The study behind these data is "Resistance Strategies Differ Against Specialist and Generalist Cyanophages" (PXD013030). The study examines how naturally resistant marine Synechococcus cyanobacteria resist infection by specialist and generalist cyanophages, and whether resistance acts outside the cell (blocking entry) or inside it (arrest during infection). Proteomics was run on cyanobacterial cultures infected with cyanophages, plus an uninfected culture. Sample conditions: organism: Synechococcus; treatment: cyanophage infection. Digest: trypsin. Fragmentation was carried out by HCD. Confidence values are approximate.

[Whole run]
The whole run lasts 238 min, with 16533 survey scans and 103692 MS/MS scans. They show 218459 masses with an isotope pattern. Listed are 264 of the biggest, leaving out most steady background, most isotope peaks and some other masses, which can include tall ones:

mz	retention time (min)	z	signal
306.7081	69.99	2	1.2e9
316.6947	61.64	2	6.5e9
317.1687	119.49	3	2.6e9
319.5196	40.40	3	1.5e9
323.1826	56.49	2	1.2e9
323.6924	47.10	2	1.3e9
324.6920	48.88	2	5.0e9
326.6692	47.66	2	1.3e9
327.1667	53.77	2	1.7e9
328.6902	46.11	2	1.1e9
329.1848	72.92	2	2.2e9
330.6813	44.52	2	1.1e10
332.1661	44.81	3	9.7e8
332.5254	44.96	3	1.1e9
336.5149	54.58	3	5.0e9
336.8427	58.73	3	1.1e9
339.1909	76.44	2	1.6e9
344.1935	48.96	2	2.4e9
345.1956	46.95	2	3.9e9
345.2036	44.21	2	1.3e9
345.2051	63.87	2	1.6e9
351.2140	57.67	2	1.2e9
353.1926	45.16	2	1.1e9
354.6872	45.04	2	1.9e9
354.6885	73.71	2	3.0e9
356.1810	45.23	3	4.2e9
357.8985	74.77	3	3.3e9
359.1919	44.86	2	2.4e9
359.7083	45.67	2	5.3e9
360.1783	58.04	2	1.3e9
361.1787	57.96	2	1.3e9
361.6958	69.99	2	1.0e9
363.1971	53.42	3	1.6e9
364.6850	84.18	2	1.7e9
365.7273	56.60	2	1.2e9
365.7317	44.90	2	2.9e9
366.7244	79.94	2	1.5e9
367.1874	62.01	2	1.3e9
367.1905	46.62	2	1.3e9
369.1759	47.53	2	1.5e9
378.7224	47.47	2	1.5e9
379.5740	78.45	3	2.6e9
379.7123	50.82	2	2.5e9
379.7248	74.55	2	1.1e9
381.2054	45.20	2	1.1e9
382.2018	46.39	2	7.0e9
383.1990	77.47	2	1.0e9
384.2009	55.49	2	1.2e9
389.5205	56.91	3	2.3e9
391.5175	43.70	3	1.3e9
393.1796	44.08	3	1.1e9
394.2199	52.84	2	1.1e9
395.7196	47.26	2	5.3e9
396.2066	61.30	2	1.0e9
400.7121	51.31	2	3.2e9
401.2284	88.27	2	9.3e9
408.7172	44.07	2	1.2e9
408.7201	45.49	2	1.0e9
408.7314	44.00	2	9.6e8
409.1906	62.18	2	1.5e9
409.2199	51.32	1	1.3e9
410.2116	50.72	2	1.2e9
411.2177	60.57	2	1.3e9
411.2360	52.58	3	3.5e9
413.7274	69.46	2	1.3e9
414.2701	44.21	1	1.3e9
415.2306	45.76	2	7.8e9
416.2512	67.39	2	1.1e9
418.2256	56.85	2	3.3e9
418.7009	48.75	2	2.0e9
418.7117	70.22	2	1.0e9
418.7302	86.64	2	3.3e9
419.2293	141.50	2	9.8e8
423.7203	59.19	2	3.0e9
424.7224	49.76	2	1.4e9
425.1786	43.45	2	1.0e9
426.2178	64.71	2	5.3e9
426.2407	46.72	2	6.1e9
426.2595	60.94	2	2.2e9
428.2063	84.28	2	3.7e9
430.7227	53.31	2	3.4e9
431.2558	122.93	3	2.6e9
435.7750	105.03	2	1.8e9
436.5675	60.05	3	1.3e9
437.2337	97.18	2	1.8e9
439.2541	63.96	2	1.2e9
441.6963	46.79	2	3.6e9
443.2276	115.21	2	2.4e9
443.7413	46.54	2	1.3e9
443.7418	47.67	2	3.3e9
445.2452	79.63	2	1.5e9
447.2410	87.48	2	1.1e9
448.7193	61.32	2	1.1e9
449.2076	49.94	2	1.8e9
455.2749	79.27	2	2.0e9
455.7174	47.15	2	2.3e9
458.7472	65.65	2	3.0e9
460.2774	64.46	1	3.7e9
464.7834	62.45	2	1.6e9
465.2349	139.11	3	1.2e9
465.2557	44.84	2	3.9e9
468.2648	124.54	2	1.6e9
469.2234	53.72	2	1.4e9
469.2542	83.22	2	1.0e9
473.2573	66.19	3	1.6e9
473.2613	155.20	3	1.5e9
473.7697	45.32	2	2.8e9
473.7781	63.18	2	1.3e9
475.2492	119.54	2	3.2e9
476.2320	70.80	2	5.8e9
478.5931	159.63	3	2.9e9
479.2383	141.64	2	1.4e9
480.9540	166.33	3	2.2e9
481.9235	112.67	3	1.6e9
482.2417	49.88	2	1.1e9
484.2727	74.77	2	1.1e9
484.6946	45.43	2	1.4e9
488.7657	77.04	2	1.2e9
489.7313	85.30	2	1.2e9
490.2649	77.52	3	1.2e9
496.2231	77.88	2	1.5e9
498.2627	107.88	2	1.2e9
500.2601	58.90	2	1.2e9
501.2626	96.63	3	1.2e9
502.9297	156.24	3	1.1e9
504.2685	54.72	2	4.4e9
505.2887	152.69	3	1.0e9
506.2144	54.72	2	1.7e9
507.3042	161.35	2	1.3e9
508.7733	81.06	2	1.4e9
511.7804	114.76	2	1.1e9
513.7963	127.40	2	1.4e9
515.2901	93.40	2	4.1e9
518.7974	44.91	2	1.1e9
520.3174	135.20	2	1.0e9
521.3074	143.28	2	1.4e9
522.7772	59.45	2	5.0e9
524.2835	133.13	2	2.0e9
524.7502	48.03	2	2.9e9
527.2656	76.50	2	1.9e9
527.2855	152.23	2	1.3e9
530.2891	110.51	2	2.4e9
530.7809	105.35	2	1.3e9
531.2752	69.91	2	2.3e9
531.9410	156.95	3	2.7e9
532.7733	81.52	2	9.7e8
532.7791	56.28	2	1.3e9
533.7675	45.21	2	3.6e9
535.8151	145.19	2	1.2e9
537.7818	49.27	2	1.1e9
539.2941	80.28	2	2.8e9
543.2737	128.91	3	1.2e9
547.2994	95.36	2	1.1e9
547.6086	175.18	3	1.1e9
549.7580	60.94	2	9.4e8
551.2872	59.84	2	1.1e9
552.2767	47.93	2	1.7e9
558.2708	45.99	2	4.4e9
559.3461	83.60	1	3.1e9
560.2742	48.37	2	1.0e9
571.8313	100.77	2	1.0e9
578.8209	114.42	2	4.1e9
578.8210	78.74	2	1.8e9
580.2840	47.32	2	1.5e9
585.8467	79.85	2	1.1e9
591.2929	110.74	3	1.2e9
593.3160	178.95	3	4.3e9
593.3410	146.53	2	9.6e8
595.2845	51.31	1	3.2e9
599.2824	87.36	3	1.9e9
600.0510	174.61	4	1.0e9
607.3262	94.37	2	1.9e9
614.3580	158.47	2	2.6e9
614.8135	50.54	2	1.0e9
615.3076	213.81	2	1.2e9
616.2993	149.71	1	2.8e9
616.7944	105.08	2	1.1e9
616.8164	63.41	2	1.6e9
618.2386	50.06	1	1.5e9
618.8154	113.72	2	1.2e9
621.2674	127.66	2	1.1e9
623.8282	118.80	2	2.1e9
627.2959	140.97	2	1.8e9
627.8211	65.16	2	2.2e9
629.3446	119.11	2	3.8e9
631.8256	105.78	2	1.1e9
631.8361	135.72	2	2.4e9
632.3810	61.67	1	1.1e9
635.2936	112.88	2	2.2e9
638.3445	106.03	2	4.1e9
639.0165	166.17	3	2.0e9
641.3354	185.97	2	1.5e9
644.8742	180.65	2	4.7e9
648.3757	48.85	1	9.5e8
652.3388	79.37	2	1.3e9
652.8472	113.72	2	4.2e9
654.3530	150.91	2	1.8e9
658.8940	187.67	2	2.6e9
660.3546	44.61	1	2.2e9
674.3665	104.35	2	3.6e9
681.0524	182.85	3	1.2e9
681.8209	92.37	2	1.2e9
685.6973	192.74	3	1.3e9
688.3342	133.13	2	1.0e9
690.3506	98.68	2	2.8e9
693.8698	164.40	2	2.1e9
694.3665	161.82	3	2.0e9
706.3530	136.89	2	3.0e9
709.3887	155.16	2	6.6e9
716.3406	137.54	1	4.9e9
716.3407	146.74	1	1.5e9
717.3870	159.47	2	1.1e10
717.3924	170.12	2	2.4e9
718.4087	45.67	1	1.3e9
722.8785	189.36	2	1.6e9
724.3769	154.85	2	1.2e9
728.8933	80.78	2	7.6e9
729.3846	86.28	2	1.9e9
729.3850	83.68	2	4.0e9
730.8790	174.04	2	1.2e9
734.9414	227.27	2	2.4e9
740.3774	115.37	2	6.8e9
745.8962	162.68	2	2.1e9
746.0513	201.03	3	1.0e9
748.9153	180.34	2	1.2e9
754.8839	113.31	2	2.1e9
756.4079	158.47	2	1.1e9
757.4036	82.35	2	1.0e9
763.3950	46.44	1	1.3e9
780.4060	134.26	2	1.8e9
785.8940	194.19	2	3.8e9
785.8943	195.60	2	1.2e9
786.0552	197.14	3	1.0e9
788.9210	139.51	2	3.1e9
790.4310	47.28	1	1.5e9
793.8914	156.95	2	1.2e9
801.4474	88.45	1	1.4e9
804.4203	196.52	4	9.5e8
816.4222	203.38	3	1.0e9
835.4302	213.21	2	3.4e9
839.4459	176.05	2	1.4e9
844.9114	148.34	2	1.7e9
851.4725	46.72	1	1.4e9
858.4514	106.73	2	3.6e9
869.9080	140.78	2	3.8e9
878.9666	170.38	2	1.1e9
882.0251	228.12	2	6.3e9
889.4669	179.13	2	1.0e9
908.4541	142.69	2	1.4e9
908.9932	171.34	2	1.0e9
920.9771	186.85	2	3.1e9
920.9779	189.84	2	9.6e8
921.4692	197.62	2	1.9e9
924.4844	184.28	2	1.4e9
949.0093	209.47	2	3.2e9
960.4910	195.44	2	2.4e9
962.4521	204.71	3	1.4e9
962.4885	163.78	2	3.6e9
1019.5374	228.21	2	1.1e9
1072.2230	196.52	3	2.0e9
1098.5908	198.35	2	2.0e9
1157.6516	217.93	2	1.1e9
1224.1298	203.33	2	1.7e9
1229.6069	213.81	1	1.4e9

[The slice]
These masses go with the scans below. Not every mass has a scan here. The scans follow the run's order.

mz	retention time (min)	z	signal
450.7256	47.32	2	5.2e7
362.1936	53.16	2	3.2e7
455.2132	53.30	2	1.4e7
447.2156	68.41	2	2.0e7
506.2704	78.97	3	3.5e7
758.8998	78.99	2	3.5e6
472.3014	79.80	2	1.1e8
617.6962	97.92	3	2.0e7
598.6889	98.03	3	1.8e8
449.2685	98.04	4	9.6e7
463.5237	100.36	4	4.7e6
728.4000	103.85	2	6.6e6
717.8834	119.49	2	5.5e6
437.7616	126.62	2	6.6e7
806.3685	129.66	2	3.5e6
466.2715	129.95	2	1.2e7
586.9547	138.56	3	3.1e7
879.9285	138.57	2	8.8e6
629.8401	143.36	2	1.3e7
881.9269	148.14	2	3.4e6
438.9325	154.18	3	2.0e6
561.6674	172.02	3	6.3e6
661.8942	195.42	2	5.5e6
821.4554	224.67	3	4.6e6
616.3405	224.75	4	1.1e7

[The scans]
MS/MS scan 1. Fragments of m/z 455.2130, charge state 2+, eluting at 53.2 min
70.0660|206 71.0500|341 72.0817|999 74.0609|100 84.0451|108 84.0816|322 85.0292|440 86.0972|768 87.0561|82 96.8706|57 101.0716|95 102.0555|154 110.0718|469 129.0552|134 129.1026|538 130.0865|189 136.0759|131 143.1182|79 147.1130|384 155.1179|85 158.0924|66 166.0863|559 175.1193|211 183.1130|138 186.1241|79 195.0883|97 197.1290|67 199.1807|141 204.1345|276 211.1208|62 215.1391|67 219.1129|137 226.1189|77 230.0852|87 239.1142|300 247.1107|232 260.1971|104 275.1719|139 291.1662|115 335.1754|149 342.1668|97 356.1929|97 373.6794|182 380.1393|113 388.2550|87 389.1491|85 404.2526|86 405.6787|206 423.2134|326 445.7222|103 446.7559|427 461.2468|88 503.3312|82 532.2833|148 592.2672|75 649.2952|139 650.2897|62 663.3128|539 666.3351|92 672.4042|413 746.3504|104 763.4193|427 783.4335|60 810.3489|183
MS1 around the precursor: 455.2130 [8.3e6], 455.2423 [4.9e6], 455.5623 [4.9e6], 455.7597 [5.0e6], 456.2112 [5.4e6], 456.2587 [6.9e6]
Plausible peptides: {"VM(ox)C(cam)DLAGK": "99%"}
Fragment assignments: 72.08 -> imm(V) | 86.10 -> imm(L/I) | 663.31 -> y6 | 129.10 -> y1-18 | 147.11 -> y1 | 423.21 -> prec-64^2 | 84.08 -> imm(K-17) | 204.13 -> y2 | 247.11 -> b2 | 405.68 -> y7^2 | 130.09 -> y1-17 | 810.35 -> y7 | 373.68 -> y7-64^2 | 275.17 -> y3 | 183.11 -> b2-64 | 746.35 -> y7-64 | 388.26 -> y4 | 389.15 -> internal-C(cam)DL | 186.12 -> y2-18

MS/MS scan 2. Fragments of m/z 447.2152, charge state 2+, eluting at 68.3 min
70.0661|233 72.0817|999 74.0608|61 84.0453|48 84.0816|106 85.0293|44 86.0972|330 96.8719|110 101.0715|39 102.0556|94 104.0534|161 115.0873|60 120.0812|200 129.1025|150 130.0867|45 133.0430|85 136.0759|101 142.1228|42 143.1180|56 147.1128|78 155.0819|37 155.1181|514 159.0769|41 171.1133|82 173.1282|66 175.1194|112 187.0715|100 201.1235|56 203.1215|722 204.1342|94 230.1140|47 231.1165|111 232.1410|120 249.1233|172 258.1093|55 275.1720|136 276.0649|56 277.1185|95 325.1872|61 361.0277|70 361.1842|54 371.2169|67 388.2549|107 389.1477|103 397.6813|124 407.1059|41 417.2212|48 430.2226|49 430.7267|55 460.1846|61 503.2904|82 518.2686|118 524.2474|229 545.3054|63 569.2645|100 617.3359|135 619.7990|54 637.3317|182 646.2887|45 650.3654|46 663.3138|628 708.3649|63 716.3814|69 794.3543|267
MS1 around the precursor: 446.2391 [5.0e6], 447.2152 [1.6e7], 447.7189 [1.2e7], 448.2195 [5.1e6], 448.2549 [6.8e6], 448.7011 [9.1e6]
Relative to scan 1, this peptide measures about 16.00 Da lighter. Shared peaks include that scan's y1, y2, y3, y4 and y6. Shifted by that mass, divided by the ion's charge: scan 1's b2 to 231.12, y7 to 794.35, y7^2 to 397.68.
Plausible peptides: {"VMC(cam)DLAGK": "99%"}
Fragment assignments: 72.08 -> imm(V) | 203.12 -> a2 | 663.31 -> y6 | 86.10 -> imm(L/I) | 794.35 -> y7 | 104.05 -> imm(M) | 129.10 -> y1-18 | 275.17 -> y3 | 397.68 -> y7^2 | 231.12 -> b2 | 388.25 -> y4 | 84.08 -> imm(K-17) | 389.15 -> internal-C(cam)DL | 204.13 -> y2 | 133.04 -> imm(C(cam)) | 147.11 -> y1 | 460.18 -> internal-C(cam)DLA | 276.06 -> internal-C(cam)D | 646.29 -> y6-17 | 130.09 -> y1-17 | 407.11 -> internal-MC(cam)D

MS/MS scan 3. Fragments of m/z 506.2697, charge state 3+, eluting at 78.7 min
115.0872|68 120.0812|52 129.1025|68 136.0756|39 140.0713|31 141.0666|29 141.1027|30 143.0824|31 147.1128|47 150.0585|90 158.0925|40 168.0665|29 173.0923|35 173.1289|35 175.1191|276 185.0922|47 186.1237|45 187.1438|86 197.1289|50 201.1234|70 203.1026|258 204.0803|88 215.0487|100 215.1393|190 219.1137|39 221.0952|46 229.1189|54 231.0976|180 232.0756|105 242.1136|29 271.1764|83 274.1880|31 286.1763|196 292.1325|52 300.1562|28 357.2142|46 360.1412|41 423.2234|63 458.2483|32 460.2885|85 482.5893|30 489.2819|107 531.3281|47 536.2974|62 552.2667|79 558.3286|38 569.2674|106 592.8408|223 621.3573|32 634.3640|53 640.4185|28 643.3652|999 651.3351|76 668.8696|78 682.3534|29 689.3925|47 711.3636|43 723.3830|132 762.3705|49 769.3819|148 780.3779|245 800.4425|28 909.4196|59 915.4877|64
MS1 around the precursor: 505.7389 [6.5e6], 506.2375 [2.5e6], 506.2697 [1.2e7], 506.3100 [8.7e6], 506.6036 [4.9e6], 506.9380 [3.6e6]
Plausible peptides: {"AC(cam)TLRPEGTASVVR": "99%"}
Fragment assignments: 643.37 -> y12^2 | 175.12 -> y1 | 592.84 -> y11^2 | 286.18 -> internal-SVV | 723.38 -> y13^2 | 232.08 -> b2 | 204.08 -> a2 | 460.29 -> y4 | 915.49 -> y9 | 536.30 -> y10^2 | 634.36 -> y12-18^2 | 531.33 -> y5 | 689.39 -> y7 | 357.21 -> internal-ASVV | 158.09 -> y1-17 | 458.25 -> y9^2 | 274.19 -> y2 | 482.59 -> y13^3
Probably co-isolated: TEEVEFEK, 2+, precursor 505.74. Ions: 147.11 -> y1 | 231.10 -> b2 | 360.14 -> b3 | 423.22 -> y3 | 552.27 -> y4 | 651.34 -> y5 | 780.38 -> y6 | 909.42 -> y7

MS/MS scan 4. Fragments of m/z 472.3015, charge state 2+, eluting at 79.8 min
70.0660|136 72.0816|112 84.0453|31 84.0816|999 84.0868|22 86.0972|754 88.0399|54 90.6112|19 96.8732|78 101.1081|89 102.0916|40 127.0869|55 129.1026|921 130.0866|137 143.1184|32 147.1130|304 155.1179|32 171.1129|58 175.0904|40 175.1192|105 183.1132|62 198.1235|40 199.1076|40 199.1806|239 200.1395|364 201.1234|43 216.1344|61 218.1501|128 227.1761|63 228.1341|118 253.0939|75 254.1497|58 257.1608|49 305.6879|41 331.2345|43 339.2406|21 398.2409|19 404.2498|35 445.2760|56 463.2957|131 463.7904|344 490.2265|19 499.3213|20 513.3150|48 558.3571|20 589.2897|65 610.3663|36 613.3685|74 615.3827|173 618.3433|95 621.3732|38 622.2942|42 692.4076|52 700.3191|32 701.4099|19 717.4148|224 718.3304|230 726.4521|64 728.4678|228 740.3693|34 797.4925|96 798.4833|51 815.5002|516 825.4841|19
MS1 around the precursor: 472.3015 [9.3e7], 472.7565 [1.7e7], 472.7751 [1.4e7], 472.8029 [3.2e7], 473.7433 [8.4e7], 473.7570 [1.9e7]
Plausible peptides: {"KSLGINLAK": "99%"}
Fragment assignments: 84.08 -> imm(K-17) | 129.10 -> y1-18 | 86.10 -> imm(L/I) | 815.50 -> y8 | 200.14 -> y2-18 | 463.79 -> prec-17^2 | 147.11 -> y1 | 728.47 -> y7 | 615.38 -> y6 | 130.09 -> y1-17 | 463.30 -> prec-18^2 | 218.15 -> y2 | 228.13 -> internal-IN | 797.49 -> b8 | 101.11 -> a1 | 613.37 -> b6 | 726.45 -> b7 | 216.13 -> b2 | 171.11 -> internal-LG | 445.28 -> y4 | 201.12 -> y2-17 | 331.23 -> y3 | 198.12 -> b2-18 | 199.11 -> b2-17 | 143.12 -> internal-LG-28 | 558.36 -> y5 | 499.32 -> b5 | 398.24 -> internal-LGIN

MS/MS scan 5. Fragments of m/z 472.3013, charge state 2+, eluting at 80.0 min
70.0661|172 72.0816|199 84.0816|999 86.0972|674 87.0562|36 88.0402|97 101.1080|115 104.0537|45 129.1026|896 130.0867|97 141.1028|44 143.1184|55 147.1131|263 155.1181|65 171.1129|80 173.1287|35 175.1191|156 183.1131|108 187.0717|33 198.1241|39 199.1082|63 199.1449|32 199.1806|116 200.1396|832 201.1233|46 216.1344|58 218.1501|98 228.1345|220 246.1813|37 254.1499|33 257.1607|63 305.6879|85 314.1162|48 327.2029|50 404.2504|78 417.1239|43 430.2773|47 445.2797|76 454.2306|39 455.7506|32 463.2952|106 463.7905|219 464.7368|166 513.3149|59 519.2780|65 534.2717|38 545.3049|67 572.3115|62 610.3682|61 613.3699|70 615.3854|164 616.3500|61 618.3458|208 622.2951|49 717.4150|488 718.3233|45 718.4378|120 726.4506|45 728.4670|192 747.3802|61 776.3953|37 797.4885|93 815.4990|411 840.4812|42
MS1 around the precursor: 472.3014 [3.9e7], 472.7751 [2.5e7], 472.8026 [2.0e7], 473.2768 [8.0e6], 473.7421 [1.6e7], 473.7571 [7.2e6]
The same precursor as scan 4 and at about the same time. Shared peaks include scan 4's b7, b8, y1, y2, y4, y6, y7 and y8.
Plausible peptides: {"KSLGINLAK": "99%"}
Fragment assignments: 84.08 -> imm(K-17) | 129.10 -> y1-18 | 200.14 -> y2-18 | 86.10 -> imm(L/I) | 815.50 -> y8 | 147.11 -> y1 | 463.79 -> prec-17^2 | 728.47 -> y7 | 615.39 -> y6 | 101.11 -> a1 | 463.30 -> prec-18^2 | 218.15 -> y2 | 130.09 -> y1-17 | 797.49 -> b8 | 445.28 -> y4 | 613.37 -> b6 | 199.11 -> b2-17 | 216.13 -> b2 | 201.12 -> y2-17 | 726.45 -> b7 | 198.12 -> b2-18 | 87.06 -> imm(N)

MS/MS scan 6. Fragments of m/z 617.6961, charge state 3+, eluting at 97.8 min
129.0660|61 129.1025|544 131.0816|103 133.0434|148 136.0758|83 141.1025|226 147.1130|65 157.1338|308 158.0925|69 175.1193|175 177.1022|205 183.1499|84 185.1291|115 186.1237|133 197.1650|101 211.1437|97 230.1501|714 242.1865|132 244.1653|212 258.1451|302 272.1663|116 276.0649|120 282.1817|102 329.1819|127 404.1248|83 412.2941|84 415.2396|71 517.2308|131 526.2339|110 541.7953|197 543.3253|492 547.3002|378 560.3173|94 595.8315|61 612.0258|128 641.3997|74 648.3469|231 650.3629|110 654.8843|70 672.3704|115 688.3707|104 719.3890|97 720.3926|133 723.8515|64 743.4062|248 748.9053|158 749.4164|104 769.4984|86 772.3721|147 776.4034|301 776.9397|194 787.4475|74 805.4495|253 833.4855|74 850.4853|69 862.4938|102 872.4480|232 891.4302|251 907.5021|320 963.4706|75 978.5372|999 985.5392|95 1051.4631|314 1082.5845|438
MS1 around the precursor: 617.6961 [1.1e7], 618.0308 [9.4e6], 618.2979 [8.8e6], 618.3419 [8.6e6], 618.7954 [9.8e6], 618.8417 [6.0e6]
Plausible peptides: {"K(cam)LIGATKPLEAEPGTIR": "45%", "(cam)-KLIGATKPLEAEPGTIR": "15%", "KLIGATK(cam)PLEAEPGTIR": "5%"}
Localization is not certain.
Fragment assignments under the best match: 543.33 -> y5 | 1082.58 -> y10 | 743.41 -> y7 | 872.45 -> y8 | 141.10 -> b2-18^2 | 541.80 -> y10^2 | 776.94 -> y15^2 | 175.12 -> y1 | 186.12 -> y3-18^2 | 720.39 -> y14^2 | 612.03 -> prec-17^3 | 272.17 -> y5^2 | 672.37 -> y6 | 282.18 -> b2-17 | 985.54 -> y9 | 769.50 -> b7 | 412.29 -> b3 | 833.49 -> y16^2 | 641.40 -> b6 | 654.88 -> b12^2 | 158.09 -> y1-17

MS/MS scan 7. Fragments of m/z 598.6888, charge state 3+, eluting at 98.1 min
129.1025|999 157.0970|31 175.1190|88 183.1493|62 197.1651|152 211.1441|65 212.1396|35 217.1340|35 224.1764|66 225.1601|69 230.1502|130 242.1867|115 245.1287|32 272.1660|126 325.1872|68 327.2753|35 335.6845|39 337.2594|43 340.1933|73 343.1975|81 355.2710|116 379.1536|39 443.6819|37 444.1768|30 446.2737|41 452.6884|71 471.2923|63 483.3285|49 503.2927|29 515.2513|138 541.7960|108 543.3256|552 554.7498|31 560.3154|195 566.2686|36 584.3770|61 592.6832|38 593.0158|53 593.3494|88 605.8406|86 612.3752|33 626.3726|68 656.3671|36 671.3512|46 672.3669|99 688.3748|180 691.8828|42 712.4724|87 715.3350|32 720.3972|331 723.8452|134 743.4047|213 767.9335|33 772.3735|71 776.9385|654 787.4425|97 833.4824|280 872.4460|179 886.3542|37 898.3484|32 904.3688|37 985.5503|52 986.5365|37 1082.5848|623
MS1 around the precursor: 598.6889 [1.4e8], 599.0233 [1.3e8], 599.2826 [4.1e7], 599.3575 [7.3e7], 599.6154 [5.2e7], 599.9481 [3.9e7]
Plausible peptides: {"KLIGATKPLEAEPGTIR": "99%"}
Fragment assignments: 776.94 -> y15^2 | 1082.58 -> y10 | 543.33 -> y5 | 720.40 -> y14^2 | 833.48 -> y16^2 | 743.40 -> y7 | 872.45 -> y8 | 230.15 -> internal-TK | 272.17 -> y5^2 | 355.27 -> b3 | 242.19 -> b2 | 541.80 -> y10^2 | 672.37 -> y6 | 175.12 -> y1 | 593.35 -> prec-17^3 13C | 712.47 -> b7 | 605.84 -> y11^2 | 343.20 -> internal-IGAT | 225.16 -> b2-17 | 626.37 -> b12^2 | 224.18 -> b2-18 | 211.14 -> internal-PL | 183.15 -> internal-PL-28 | 584.38 -> b6 | 593.02 -> prec-17^3 | 483.33 -> b5 | 337.26 -> b3-18 | 691.88 -> y13^2 | 446.27 -> y4 | 592.68 -> prec-18^3 | 656.37 -> y12^2 | 212.14 -> internal-TK-18 | 327.28 -> a3 | 767.93 -> y15-18^2

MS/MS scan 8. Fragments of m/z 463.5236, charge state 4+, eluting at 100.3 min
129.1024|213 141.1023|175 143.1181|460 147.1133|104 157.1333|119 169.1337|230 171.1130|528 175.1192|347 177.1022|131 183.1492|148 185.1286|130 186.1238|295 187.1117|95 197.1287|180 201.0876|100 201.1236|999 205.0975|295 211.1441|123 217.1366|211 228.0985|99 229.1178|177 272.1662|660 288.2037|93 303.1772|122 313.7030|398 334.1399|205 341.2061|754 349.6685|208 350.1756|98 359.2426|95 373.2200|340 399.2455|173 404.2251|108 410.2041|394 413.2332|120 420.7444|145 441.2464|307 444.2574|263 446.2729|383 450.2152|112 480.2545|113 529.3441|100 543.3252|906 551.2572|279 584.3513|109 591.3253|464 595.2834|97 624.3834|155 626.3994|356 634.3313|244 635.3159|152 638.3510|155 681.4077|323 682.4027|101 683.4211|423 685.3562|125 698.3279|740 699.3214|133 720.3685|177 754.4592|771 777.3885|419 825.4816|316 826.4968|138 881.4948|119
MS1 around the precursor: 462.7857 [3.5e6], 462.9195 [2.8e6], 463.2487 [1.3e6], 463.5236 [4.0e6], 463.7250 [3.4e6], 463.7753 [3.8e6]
Plausible peptides: no confident match

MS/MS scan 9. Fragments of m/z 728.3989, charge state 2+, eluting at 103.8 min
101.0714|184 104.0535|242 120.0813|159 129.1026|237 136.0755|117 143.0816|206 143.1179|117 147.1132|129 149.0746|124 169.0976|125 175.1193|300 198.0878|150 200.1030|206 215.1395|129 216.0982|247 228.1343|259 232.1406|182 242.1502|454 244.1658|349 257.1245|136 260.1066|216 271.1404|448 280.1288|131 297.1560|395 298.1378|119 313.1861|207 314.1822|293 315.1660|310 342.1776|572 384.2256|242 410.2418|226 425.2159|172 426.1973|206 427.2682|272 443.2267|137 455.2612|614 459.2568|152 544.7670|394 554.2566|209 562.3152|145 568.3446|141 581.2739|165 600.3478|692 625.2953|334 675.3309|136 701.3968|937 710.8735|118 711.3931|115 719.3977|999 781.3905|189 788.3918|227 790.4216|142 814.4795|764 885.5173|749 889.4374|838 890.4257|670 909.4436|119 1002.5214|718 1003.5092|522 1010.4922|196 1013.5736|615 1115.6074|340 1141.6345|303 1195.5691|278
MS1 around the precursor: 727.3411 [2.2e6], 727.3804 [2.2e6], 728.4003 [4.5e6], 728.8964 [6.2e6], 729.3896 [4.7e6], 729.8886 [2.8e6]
Plausible peptides: {"QSVQQAITPASVAR": "99%"}
Fragment assignments: 719.40 -> prec-18^2 | 701.40 -> y7 | 814.48 -> y8 | 885.52 -> y9 | 600.35 -> y6 | 1013.57 -> y10 | 297.16 -> b3-18 | 625.30 -> b6-17 | 315.17 -> b3 | 1141.63 -> y11 | 175.12 -> y1 | 228.13 -> internal-VQ | 216.10 -> b2 | 554.26 -> b5-17 | 313.19 -> internal-QAI | 426.20 -> b4-17 | 200.10 -> internal-QA | 101.07 -> a1 | 425.22 -> b4-18 | 198.09 -> b2-18 | 562.32 -> y11-18^2 | 443.23 -> b4 | 257.12 -> internal-QQ | 215.14 -> internal-IT | 169.10 -> internal-PA | 298.14 -> b3-17
Probably co-isolated: AAAGALITNTNSQPK, 2+, precursor 728.89. Ions: 143.08 -> b2 | 147.11 -> y1 | 244.17 -> y2 | 271.14 -> b4 | 342.18 -> b5 | 455.26 -> b6 | 459.26 -> y4 | 568.34 -> b7 | 788.39 -> y7 | 889.44 -> y8 | 1002.52 -> y9 | 1115.61 -> y10

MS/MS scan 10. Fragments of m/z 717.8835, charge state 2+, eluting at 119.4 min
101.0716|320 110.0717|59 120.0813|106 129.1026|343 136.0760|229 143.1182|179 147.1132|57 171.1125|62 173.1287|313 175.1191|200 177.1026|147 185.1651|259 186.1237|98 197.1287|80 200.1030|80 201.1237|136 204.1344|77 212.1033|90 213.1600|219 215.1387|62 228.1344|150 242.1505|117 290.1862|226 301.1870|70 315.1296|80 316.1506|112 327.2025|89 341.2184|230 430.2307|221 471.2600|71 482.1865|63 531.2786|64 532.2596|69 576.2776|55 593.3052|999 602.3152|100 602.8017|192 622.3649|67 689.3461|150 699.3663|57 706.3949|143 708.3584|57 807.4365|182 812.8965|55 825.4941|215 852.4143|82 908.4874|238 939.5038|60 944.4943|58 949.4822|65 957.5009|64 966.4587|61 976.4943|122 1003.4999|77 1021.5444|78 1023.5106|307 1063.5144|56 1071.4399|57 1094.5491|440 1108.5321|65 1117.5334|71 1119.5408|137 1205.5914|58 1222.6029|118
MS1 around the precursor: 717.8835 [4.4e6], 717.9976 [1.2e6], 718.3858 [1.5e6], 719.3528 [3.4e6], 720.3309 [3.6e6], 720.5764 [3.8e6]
Plausible peptides: {"VLQADTTIPGTYR": "99%"}
Fragment assignments: 593.31 -> y5 | 1094.55 -> y10 | 101.07 -> imm(Q) | 1023.51 -> y9 | 185.17 -> a2 | 908.49 -> y8 | 341.22 -> b3 | 136.08 -> imm(Y) | 213.16 -> b2 | 175.12 -> y1 | 602.80 -> y11-18^2 | 807.44 -> y7 | 706.39 -> y6 | 1222.60 -> y11 | 242.15 -> internal-LQ | 315.13 -> internal-QAD | 197.13 -> internal-TI-18 | 200.10 -> internal-QA | 215.14 -> internal-TI | 1205.59 -> y11-17 | 576.28 -> y5-17

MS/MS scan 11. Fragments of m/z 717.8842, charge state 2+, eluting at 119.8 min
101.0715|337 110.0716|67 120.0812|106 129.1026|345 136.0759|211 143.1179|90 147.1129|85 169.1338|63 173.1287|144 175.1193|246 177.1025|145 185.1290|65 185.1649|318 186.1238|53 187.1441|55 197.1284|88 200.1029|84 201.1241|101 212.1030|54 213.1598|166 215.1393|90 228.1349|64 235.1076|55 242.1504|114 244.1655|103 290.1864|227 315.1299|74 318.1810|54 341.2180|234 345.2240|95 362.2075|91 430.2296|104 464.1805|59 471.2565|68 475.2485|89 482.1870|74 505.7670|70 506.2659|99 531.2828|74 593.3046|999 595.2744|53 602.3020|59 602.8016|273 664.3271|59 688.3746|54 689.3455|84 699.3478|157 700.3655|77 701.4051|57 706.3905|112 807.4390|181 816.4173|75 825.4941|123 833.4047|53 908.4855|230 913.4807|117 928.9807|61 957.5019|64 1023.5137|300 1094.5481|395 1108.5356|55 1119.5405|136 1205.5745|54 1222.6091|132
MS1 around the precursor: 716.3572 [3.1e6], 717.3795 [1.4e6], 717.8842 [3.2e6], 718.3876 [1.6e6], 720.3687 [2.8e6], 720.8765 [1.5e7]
The same precursor as scan 10 and at about the same time. The peaks in common include scan 10's y1, y5, y6, y7, y8, y9, y10 and y11.
Plausible peptides: {"VLQADTTIPGTYR": "99%"}
Fragment assignments: 593.30 -> y5 | 1094.55 -> y10 | 101.07 -> imm(Q) | 185.16 -> a2 | 1023.51 -> y9 | 602.80 -> y11-18^2 | 175.12 -> y1 | 341.22 -> b3 | 908.49 -> y8 | 136.08 -> imm(Y) | 807.44 -> y7 | 213.16 -> b2 | 1222.61 -> y11 | 242.15 -> internal-LQ | 706.39 -> y6 | 215.14 -> internal-TI | 197.13 -> internal-TI-18 | 200.10 -> internal-QA | 315.13 -> internal-QAD | 187.14 -> internal-TI-28 | 1205.57 -> y11-17 | 688.37 -> y6-18

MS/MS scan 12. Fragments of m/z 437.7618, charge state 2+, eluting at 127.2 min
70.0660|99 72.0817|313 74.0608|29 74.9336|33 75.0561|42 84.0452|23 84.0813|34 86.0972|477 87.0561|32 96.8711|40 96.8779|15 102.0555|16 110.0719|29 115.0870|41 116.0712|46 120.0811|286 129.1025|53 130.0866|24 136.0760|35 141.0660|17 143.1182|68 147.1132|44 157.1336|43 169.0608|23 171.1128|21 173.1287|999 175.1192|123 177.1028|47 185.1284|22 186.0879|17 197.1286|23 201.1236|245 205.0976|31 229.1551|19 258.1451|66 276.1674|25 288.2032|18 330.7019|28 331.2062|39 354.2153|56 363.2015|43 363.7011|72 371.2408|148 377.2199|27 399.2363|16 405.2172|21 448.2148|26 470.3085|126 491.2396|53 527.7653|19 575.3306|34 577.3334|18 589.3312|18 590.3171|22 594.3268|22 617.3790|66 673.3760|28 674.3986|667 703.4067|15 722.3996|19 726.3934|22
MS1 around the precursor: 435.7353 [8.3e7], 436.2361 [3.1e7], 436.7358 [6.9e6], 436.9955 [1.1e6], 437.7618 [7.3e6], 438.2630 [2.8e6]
Plausible peptides: {"SLGFVPVR": "98%"}
Fragment assignments: 173.13 -> a2 | 674.40 -> y6 | 86.10 -> imm(L/I) | 72.08 -> imm(V) | 120.08 -> imm(F) | 201.12 -> b2 | 371.24 -> y3 | 470.31 -> y4 | 175.12 -> y1 | 70.07 -> imm(P) | 143.12 -> internal-LG-28 | 258.15 -> b3 | 617.38 -> y5 | 354.22 -> y3-17 | 177.10 -> internal-GF-28 | 205.10 -> internal-GF | 377.22 -> a4 | 197.13 -> internal-VP | 405.22 -> b4 | 171.11 -> internal-LG

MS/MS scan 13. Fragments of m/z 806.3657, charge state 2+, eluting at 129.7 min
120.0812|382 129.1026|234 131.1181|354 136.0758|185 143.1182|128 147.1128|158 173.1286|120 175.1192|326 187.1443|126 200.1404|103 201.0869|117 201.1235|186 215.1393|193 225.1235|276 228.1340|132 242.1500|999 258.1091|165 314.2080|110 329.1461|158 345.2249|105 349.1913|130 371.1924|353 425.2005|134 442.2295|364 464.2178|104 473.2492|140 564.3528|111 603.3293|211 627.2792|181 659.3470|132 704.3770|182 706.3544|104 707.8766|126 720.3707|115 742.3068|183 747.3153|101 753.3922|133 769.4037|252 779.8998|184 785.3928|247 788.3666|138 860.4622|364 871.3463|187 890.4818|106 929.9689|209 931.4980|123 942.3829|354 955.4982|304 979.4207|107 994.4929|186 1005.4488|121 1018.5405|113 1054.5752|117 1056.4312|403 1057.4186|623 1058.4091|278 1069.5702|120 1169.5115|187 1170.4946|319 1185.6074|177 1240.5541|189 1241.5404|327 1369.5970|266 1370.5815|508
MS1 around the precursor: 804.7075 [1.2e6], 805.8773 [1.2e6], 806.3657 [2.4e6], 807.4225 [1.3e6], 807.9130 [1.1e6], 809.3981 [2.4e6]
Plausible peptides: {"LQEAIN(deam)AEDYDAMK": "95%"}
Fragment assignments: 242.15 -> b2 | 1057.42 -> y9 | 1370.58 -> y12 | 442.23 -> b4 | 942.38 -> y8 | 371.19 -> b3 | 1241.54 -> y11 | 1170.49 -> y10 | 225.12 -> b2-17 | 129.10 -> y1-18 | 871.35 -> y7 | 136.08 -> imm(Y) | 742.31 -> y6 | 627.28 -> y5 | 329.15 -> internal-QEA | 147.11 -> y1 | 425.20 -> b4-17 | 349.19 -> y3 | 464.22 -> y4

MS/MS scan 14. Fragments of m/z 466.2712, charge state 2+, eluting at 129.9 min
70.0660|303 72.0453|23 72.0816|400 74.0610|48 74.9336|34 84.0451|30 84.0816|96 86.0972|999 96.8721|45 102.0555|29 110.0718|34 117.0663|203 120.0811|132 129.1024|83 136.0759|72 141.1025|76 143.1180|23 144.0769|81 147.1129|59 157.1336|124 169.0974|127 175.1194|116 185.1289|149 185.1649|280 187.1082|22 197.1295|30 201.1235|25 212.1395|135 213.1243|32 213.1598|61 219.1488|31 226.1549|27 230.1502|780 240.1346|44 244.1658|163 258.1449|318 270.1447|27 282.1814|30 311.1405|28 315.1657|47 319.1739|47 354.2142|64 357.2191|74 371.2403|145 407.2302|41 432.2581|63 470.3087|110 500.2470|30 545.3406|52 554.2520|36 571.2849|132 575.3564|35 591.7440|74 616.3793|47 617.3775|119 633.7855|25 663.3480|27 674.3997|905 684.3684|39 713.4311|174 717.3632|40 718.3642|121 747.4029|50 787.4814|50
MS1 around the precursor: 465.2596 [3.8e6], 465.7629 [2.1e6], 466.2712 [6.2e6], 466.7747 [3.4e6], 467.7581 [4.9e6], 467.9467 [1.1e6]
Relative to scan 12, this peptide measures about 57.02 Da heavier. Shared peaks include scan 12's y1, y3, y4, y5 and y6. Shifted by that mass: scan 12's b2 to 258.14, b3 to 315.17.
Plausible peptides: {"(cam)-SLGFVPVR": "85%"}
Fragment assignments: 86.10 -> imm(L/I) | 674.40 -> y6 | 230.15 -> a2 | 72.08 -> imm(V) | 258.14 -> b2 | 70.07 -> imm(P) | 117.07 -> a1 | 371.24 -> y3 | 120.08 -> imm(F) | 617.38 -> y5 | 175.12 -> y1 | 470.31 -> y4 | 354.21 -> y3-17 | 787.48 -> y7 | 315.17 -> b3 | 240.13 -> b2-18 | 197.13 -> internal-VP

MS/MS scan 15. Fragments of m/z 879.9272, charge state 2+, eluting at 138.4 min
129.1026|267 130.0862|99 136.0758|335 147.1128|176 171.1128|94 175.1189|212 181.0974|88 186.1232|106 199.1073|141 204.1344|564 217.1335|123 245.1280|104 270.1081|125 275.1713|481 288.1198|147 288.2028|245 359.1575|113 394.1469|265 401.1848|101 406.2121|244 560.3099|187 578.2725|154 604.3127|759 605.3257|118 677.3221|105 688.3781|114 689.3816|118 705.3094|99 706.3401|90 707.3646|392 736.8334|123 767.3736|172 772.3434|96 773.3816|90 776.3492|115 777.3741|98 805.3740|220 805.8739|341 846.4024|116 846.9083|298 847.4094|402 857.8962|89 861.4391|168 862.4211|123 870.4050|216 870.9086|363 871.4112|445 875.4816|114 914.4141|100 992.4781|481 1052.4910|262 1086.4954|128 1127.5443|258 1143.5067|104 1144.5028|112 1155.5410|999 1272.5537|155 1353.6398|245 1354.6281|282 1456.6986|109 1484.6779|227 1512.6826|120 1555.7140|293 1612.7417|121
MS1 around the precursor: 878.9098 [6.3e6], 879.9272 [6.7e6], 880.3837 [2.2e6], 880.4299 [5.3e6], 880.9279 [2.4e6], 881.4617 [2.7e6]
Plausible peptides: {"RFQQFPGMYPTMAGK": "99%"}
Fragment assignments: 1155.54 -> b9 | 604.31 -> y6 | 204.13 -> y2 | 992.48 -> b8 | 275.17 -> y3 | 871.41 -> prec-17^2 | 707.36 -> b5 | 136.08 -> imm(Y) | 1555.71 -> b13 | 129.10 -> y1-18 | 1052.49 -> y10 | 1127.54 -> a9 | 1353.64 -> b11 | 406.21 -> y4 | 1484.68 -> b12 | 147.11 -> y1 | 767.37 -> y7 | 861.44 -> b7 | 578.27 -> b9^2 | 199.11 -> internal-PT | 217.13 -> internal-FP-28 | 1612.74 -> b14 | 186.12 -> y2-18 | 677.32 -> b11^2 | 245.13 -> internal-FP | 401.18 -> internal-PTMA | 130.09 -> y1-17 | 171.11 -> internal-PT-28 | 181.10 -> internal-PT-18

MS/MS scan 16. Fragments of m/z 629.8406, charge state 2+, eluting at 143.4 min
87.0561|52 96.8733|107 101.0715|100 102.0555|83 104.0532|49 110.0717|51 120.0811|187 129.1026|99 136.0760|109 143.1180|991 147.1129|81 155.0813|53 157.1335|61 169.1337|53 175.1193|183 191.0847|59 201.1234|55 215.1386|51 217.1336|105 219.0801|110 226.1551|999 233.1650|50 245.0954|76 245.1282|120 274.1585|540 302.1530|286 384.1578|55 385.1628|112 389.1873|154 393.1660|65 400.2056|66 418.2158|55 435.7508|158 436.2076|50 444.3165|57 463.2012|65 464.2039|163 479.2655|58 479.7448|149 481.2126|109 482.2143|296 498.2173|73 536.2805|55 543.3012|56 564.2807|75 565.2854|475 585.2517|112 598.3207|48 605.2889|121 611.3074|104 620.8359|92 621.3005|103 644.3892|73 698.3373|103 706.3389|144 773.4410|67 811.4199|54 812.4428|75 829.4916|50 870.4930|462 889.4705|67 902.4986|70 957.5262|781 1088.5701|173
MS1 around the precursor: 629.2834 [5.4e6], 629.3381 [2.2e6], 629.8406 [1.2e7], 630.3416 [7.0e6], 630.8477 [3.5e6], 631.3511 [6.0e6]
Plausible peptides: {"(cam)-LMSPEAEAILK": "75%"}
Fragment assignments: 143.12 -> a1 | 957.53 -> y9 | 274.16 -> a2 | 870.49 -> y8 | 302.15 -> b2 | 1088.57 -> y10 | 435.75 -> y8^2 | 389.19 -> b3 | 219.08 -> internal-MS | 611.31 -> internal-PEAEAI | 129.10 -> y1-18 | 620.84 -> prec-18^2 | 102.06 -> imm(E) | 147.11 -> y1 | 498.22 -> internal-PEAEA | 773.44 -> y7 | 191.08 -> internal-MS-28 | 479.27 -> y9^2 | 444.32 -> y4 | 536.28 -> y10-17^2 | 104.05 -> imm(M)

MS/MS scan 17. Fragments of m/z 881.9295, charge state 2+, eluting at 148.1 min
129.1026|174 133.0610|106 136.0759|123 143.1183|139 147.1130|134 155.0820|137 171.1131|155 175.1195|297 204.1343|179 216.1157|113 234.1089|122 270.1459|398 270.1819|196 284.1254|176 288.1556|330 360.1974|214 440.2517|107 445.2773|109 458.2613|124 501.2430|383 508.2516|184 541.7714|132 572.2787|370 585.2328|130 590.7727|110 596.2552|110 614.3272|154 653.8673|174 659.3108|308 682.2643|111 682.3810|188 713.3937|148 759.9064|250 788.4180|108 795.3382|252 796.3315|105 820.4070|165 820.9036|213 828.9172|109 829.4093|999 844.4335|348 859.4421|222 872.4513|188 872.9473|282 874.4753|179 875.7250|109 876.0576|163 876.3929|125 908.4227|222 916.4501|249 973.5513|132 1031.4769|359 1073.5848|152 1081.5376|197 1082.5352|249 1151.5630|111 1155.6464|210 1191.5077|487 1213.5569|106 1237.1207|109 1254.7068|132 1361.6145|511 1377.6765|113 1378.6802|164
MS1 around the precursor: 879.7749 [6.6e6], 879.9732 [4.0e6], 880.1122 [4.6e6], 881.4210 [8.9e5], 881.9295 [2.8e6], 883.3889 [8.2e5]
Plausible peptides: {"SSLIGLC(cam)N(deam)GSLSPDQGR isolated at M+1": "90%"}
Fragment assignments: 1361.61 -> y13 | 1191.51 -> y11 | 270.15 -> b3-18 | 572.28 -> y5 | 1031.48 -> y10 | 288.16 -> b3 | 659.31 -> y6 | 175.12 -> y1 | 916.45 -> y9 | 360.20 -> y3 | 458.26 -> b5 | 596.26 -> y11^2 | 440.25 -> b5-18

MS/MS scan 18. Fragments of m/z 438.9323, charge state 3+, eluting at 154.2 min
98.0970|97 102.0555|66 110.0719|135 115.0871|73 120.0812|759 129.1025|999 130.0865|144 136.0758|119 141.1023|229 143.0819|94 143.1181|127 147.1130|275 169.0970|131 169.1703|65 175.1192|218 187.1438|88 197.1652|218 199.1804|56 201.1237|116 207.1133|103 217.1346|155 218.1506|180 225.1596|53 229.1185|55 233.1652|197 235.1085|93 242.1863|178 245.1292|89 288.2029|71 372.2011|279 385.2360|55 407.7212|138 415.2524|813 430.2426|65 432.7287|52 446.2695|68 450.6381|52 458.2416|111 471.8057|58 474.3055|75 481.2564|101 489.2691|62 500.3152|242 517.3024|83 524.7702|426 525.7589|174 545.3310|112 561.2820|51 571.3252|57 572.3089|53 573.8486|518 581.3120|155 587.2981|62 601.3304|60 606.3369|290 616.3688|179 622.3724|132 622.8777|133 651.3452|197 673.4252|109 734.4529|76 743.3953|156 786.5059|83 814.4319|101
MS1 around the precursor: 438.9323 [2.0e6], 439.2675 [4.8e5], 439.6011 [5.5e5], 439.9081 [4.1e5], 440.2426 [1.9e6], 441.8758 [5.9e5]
Plausible peptides: {"APFGGVIKDIVAK": "99%"}
Fragment assignments: 129.10 -> y1-18 | 415.25 -> y12^3 | 120.08 -> imm(F) | 573.85 -> y11^2 | 147.11 -> y1 | 500.32 -> y10^2 | 141.10 -> a2 | 218.15 -> y2 | 130.09 -> y1-17 | 622.88 -> y12^2 13C | 622.37 -> y12^2 | 169.10 -> b2 | 201.12 -> y2-17 | 545.33 -> y5 | 458.24 -> internal-PFGGV | 673.43 -> y6 | 786.51 -> y7 | 471.81 -> y9^2 | 571.33 -> internal-PFGGVI

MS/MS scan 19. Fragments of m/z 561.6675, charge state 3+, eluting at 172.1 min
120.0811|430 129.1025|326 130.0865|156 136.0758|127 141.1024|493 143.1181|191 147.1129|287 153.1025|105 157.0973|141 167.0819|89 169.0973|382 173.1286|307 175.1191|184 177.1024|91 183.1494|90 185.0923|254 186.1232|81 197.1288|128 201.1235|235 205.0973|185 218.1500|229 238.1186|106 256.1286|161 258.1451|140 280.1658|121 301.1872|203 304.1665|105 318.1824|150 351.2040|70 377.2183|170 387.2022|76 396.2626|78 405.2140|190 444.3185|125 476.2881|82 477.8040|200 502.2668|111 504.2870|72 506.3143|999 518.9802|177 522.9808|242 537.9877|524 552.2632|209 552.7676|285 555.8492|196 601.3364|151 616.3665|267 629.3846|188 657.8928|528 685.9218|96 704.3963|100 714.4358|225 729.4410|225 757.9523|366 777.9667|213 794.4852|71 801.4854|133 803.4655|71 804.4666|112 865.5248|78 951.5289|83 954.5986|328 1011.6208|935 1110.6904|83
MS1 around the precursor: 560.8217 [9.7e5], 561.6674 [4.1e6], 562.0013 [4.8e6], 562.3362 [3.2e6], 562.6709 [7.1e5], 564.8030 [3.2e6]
Plausible peptides: {"APSLGFVPLK(cam)GDILAK": "70%"}
Fragment assignments: 506.31 -> y9^2 | 1011.62 -> y9 | 657.89 -> y12^2 | 537.99 -> y15^3 | 141.10 -> a2 | 120.08 -> imm(F) | 169.10 -> b2 | 757.95 -> y14^2 | 129.10 -> y1-18 | 147.11 -> y1 | 616.37 -> y6 | 185.09 -> internal-PS | 201.12 -> y2-17 | 218.15 -> y2 | 714.44 -> y13^2 | 555.85 -> y10^2 | 405.21 -> internal-SLGF | 629.38 -> y11^2 | 205.10 -> internal-GF | 256.13 -> b3 | 130.09 -> y1-17 | 601.34 -> internal-PSLGFV | 318.18 -> internal-LGF | 157.10 -> internal-PS-28 | 258.15 -> internal-SLG | 801.49 -> y7 | 197.13 -> internal-VP | 444.32 -> y4 | 502.27 -> internal-PSLGF | 238.12 -> b3-18 | 304.17 -> internal-GFV | 177.10 -> internal-GF-28 | 167.08 -> internal-PS-18 | 1110.69 -> y10 | 396.26 -> internal-PLK(cam) | 351.20 -> b4-18

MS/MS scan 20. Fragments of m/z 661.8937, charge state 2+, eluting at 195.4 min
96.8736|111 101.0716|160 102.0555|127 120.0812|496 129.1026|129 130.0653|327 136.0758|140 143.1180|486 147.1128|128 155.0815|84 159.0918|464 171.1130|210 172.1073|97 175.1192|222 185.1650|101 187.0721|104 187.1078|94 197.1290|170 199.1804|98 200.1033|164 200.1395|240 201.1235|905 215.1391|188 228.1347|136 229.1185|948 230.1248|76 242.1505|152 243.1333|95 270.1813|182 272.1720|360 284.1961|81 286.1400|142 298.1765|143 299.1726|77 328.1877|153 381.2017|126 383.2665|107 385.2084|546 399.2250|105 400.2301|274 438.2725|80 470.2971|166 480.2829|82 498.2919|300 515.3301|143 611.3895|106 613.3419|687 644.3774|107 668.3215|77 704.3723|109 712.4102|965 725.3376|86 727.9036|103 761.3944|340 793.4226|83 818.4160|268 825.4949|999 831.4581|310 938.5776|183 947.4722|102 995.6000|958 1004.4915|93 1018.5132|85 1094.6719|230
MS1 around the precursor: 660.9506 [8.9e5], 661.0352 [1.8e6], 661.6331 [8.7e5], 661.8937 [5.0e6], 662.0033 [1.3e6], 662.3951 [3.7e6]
Plausible peptides: {"DIVGLLVNVQPR": "99%"}
Fragment assignments: 825.49 -> y7 | 712.41 -> y6 | 995.60 -> y9 | 229.12 -> b2 | 201.12 -> a2 | 613.34 -> y5 | 385.21 -> b4 | 143.12 -> internal-GL-28 | 272.17 -> y2 | 498.29 -> b5 | 400.23 -> y3 | 200.14 -> internal-VQ-28 | 1094.67 -> y10 | 175.12 -> y1 | 171.11 -> internal-GL | 938.58 -> y8 | 270.18 -> internal-IVG | 470.30 -> a5 | 101.07 -> imm(Q) | 328.19 -> b3 | 228.13 -> internal-VQ | 383.27 -> internal-IVGL | 480.28 -> b5-18 | 284.20 -> internal-GLL

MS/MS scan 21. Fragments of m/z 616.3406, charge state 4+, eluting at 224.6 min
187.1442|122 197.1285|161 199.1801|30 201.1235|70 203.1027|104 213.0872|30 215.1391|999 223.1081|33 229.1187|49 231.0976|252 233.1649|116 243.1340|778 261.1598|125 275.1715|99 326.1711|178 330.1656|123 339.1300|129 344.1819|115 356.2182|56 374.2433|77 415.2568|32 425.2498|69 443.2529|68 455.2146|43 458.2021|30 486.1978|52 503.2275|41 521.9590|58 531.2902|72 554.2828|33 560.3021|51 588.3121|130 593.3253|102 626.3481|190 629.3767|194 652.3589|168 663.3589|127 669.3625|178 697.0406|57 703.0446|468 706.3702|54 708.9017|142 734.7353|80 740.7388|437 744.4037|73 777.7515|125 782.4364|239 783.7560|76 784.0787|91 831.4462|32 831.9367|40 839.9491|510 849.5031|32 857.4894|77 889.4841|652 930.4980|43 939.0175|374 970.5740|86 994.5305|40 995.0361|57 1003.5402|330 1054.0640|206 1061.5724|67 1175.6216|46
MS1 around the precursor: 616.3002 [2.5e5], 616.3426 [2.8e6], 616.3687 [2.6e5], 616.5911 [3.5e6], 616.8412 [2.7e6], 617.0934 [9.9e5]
Plausible peptides: {"LELTEVVDFLKNPDRFTAVGAK": "99%"}
Fragment assignments: 215.14 -> a2 | 243.13 -> b2 | 889.48 -> y16^2 | 839.95 -> y15^2 | 703.04 -> y19^3 | 740.74 -> y20^3 | 939.02 -> y17^2 | 1003.54 -> y18^2 | 231.10 -> internal-TE | 782.44 -> y14^2 | 1054.06 -> y19^2 | 626.35 -> y17^3 | 326.17 -> internal-ELT-18 | 669.36 -> y18^3 | 652.36 -> y12^2 | 708.90 -> y13^2 | 588.31 -> y11^2 | 261.16 -> internal-FL | 330.17 -> internal-TEV | 233.16 -> internal-FL-28 | 344.18 -> internal-ELT | 203.10 -> internal-TE-28 | 593.33 -> y16^3 | 275.17 -> y3 | 374.24 -> y4 | 783.76 -> y21^3 | 531.29 -> y10^2 | 201.12 -> y2-17 | 425.25 -> y8^2 | 443.25 -> internal-LTEV | 1061.57 -> y10 | 521.96 -> y14^3 | 697.04 -> b18^3 | 995.04 -> y18-18^2 13C | 356.22 -> b3 | 560.30 -> y15^3 | 229.12 -> internal-EV | 1175.62 -> y11 | 930.50 -> y17-17^2 | 994.53 -> y18-18^2 | 213.09 -> internal-PD

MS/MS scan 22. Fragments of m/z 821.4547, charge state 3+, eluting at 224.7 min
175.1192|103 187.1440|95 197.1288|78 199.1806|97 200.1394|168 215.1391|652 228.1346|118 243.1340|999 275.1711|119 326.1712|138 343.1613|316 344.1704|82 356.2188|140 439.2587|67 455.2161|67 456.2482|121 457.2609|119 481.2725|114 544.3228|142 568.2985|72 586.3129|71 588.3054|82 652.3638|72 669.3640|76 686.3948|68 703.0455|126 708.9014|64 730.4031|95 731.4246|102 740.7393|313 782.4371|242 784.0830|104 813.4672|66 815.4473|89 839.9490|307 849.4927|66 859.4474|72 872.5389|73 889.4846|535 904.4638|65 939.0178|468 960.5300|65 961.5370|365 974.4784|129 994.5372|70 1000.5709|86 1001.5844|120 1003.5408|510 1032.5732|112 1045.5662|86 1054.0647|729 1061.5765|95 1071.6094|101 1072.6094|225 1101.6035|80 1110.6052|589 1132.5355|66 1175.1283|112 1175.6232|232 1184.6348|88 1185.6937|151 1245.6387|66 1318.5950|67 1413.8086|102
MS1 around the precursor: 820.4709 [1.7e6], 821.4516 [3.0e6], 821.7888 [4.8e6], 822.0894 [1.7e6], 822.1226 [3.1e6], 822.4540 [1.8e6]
The same neutral mass as scan 21, in a different charge state and at about the same time. Recurring here: scan 21's y14^2, y15^2, y16^2, y17^2, y18^2, y19^2, y19^3 and y20^3.
Plausible peptides: {"LELTEVVDFLKNPDRFTAVGAK": "90%"}
Fragment assignments: 243.13 -> b2 | 1054.06 -> y19^2 | 215.14 -> a2 | 1110.61 -> y20^2 | 889.48 -> y16^2 | 1003.54 -> y18^2 | 939.02 -> y17^2 | 740.74 -> y20^3 | 839.95 -> y15^2 | 782.44 -> y14^2 | 1175.62 -> y11 | 200.14 -> y2-18 | 356.22 -> b3 | 703.05 -> y19^3 | 275.17 -> y3 | 228.13 -> internal-AVG | 1175.13 -> y21^2 | 1061.58 -> y10 | 815.45 -> prec-18^3 | 1101.60 -> y20-18^2 | 568.30 -> b5-18 | 652.36 -> y12^2 | 586.31 -> b5 | 994.54 -> y18-18^2 | 439.26 -> b4-18 | 849.49 -> y8 | 708.90 -> y13^2

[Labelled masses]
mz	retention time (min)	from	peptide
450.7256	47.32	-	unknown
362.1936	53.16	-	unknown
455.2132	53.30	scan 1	VM(ox)C(cam)DLAGK
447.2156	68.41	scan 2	VMC(cam)DLAGK
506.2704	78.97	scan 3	AC(cam)TLRPEGTASVVR
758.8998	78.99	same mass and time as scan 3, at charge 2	AC(cam)TLRPEGTASVVR
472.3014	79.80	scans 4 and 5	KSLGINLAK
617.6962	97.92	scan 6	K(cam)LIGATKPLEAEPGTIR (only a guess)
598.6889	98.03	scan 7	KLIGATKPLEAEPGTIR
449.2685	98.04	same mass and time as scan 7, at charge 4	KLIGATKPLEAEPGTIR
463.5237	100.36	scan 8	unknown
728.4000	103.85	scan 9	QSVQQAITPASVAR
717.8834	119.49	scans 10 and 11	VLQADTTIPGTYR
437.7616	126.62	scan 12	SLGFVPVR
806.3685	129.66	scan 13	LQEAIN(deam)AEDYDAMK
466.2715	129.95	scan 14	(cam)-SLGFVPVR
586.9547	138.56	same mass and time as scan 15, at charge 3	RFQQFPGMYPTMAGK
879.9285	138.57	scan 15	RFQQFPGMYPTMAGK
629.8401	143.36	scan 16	(cam)-LMSPEAEAILK (uncertain)
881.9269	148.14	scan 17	SSLIGLC(cam)N(deam)GSLSPDQGR isolated at M+1
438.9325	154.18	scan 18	APFGGVIKDIVAK
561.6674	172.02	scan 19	APSLGFVPLK(cam)GDILAK (uncertain)
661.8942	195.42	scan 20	DIVGLLVNVQPR
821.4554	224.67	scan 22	LELTEVVDFLKNPDRFTAVGAK
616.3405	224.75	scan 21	LELTEVVDFLKNPDRFTAVGAK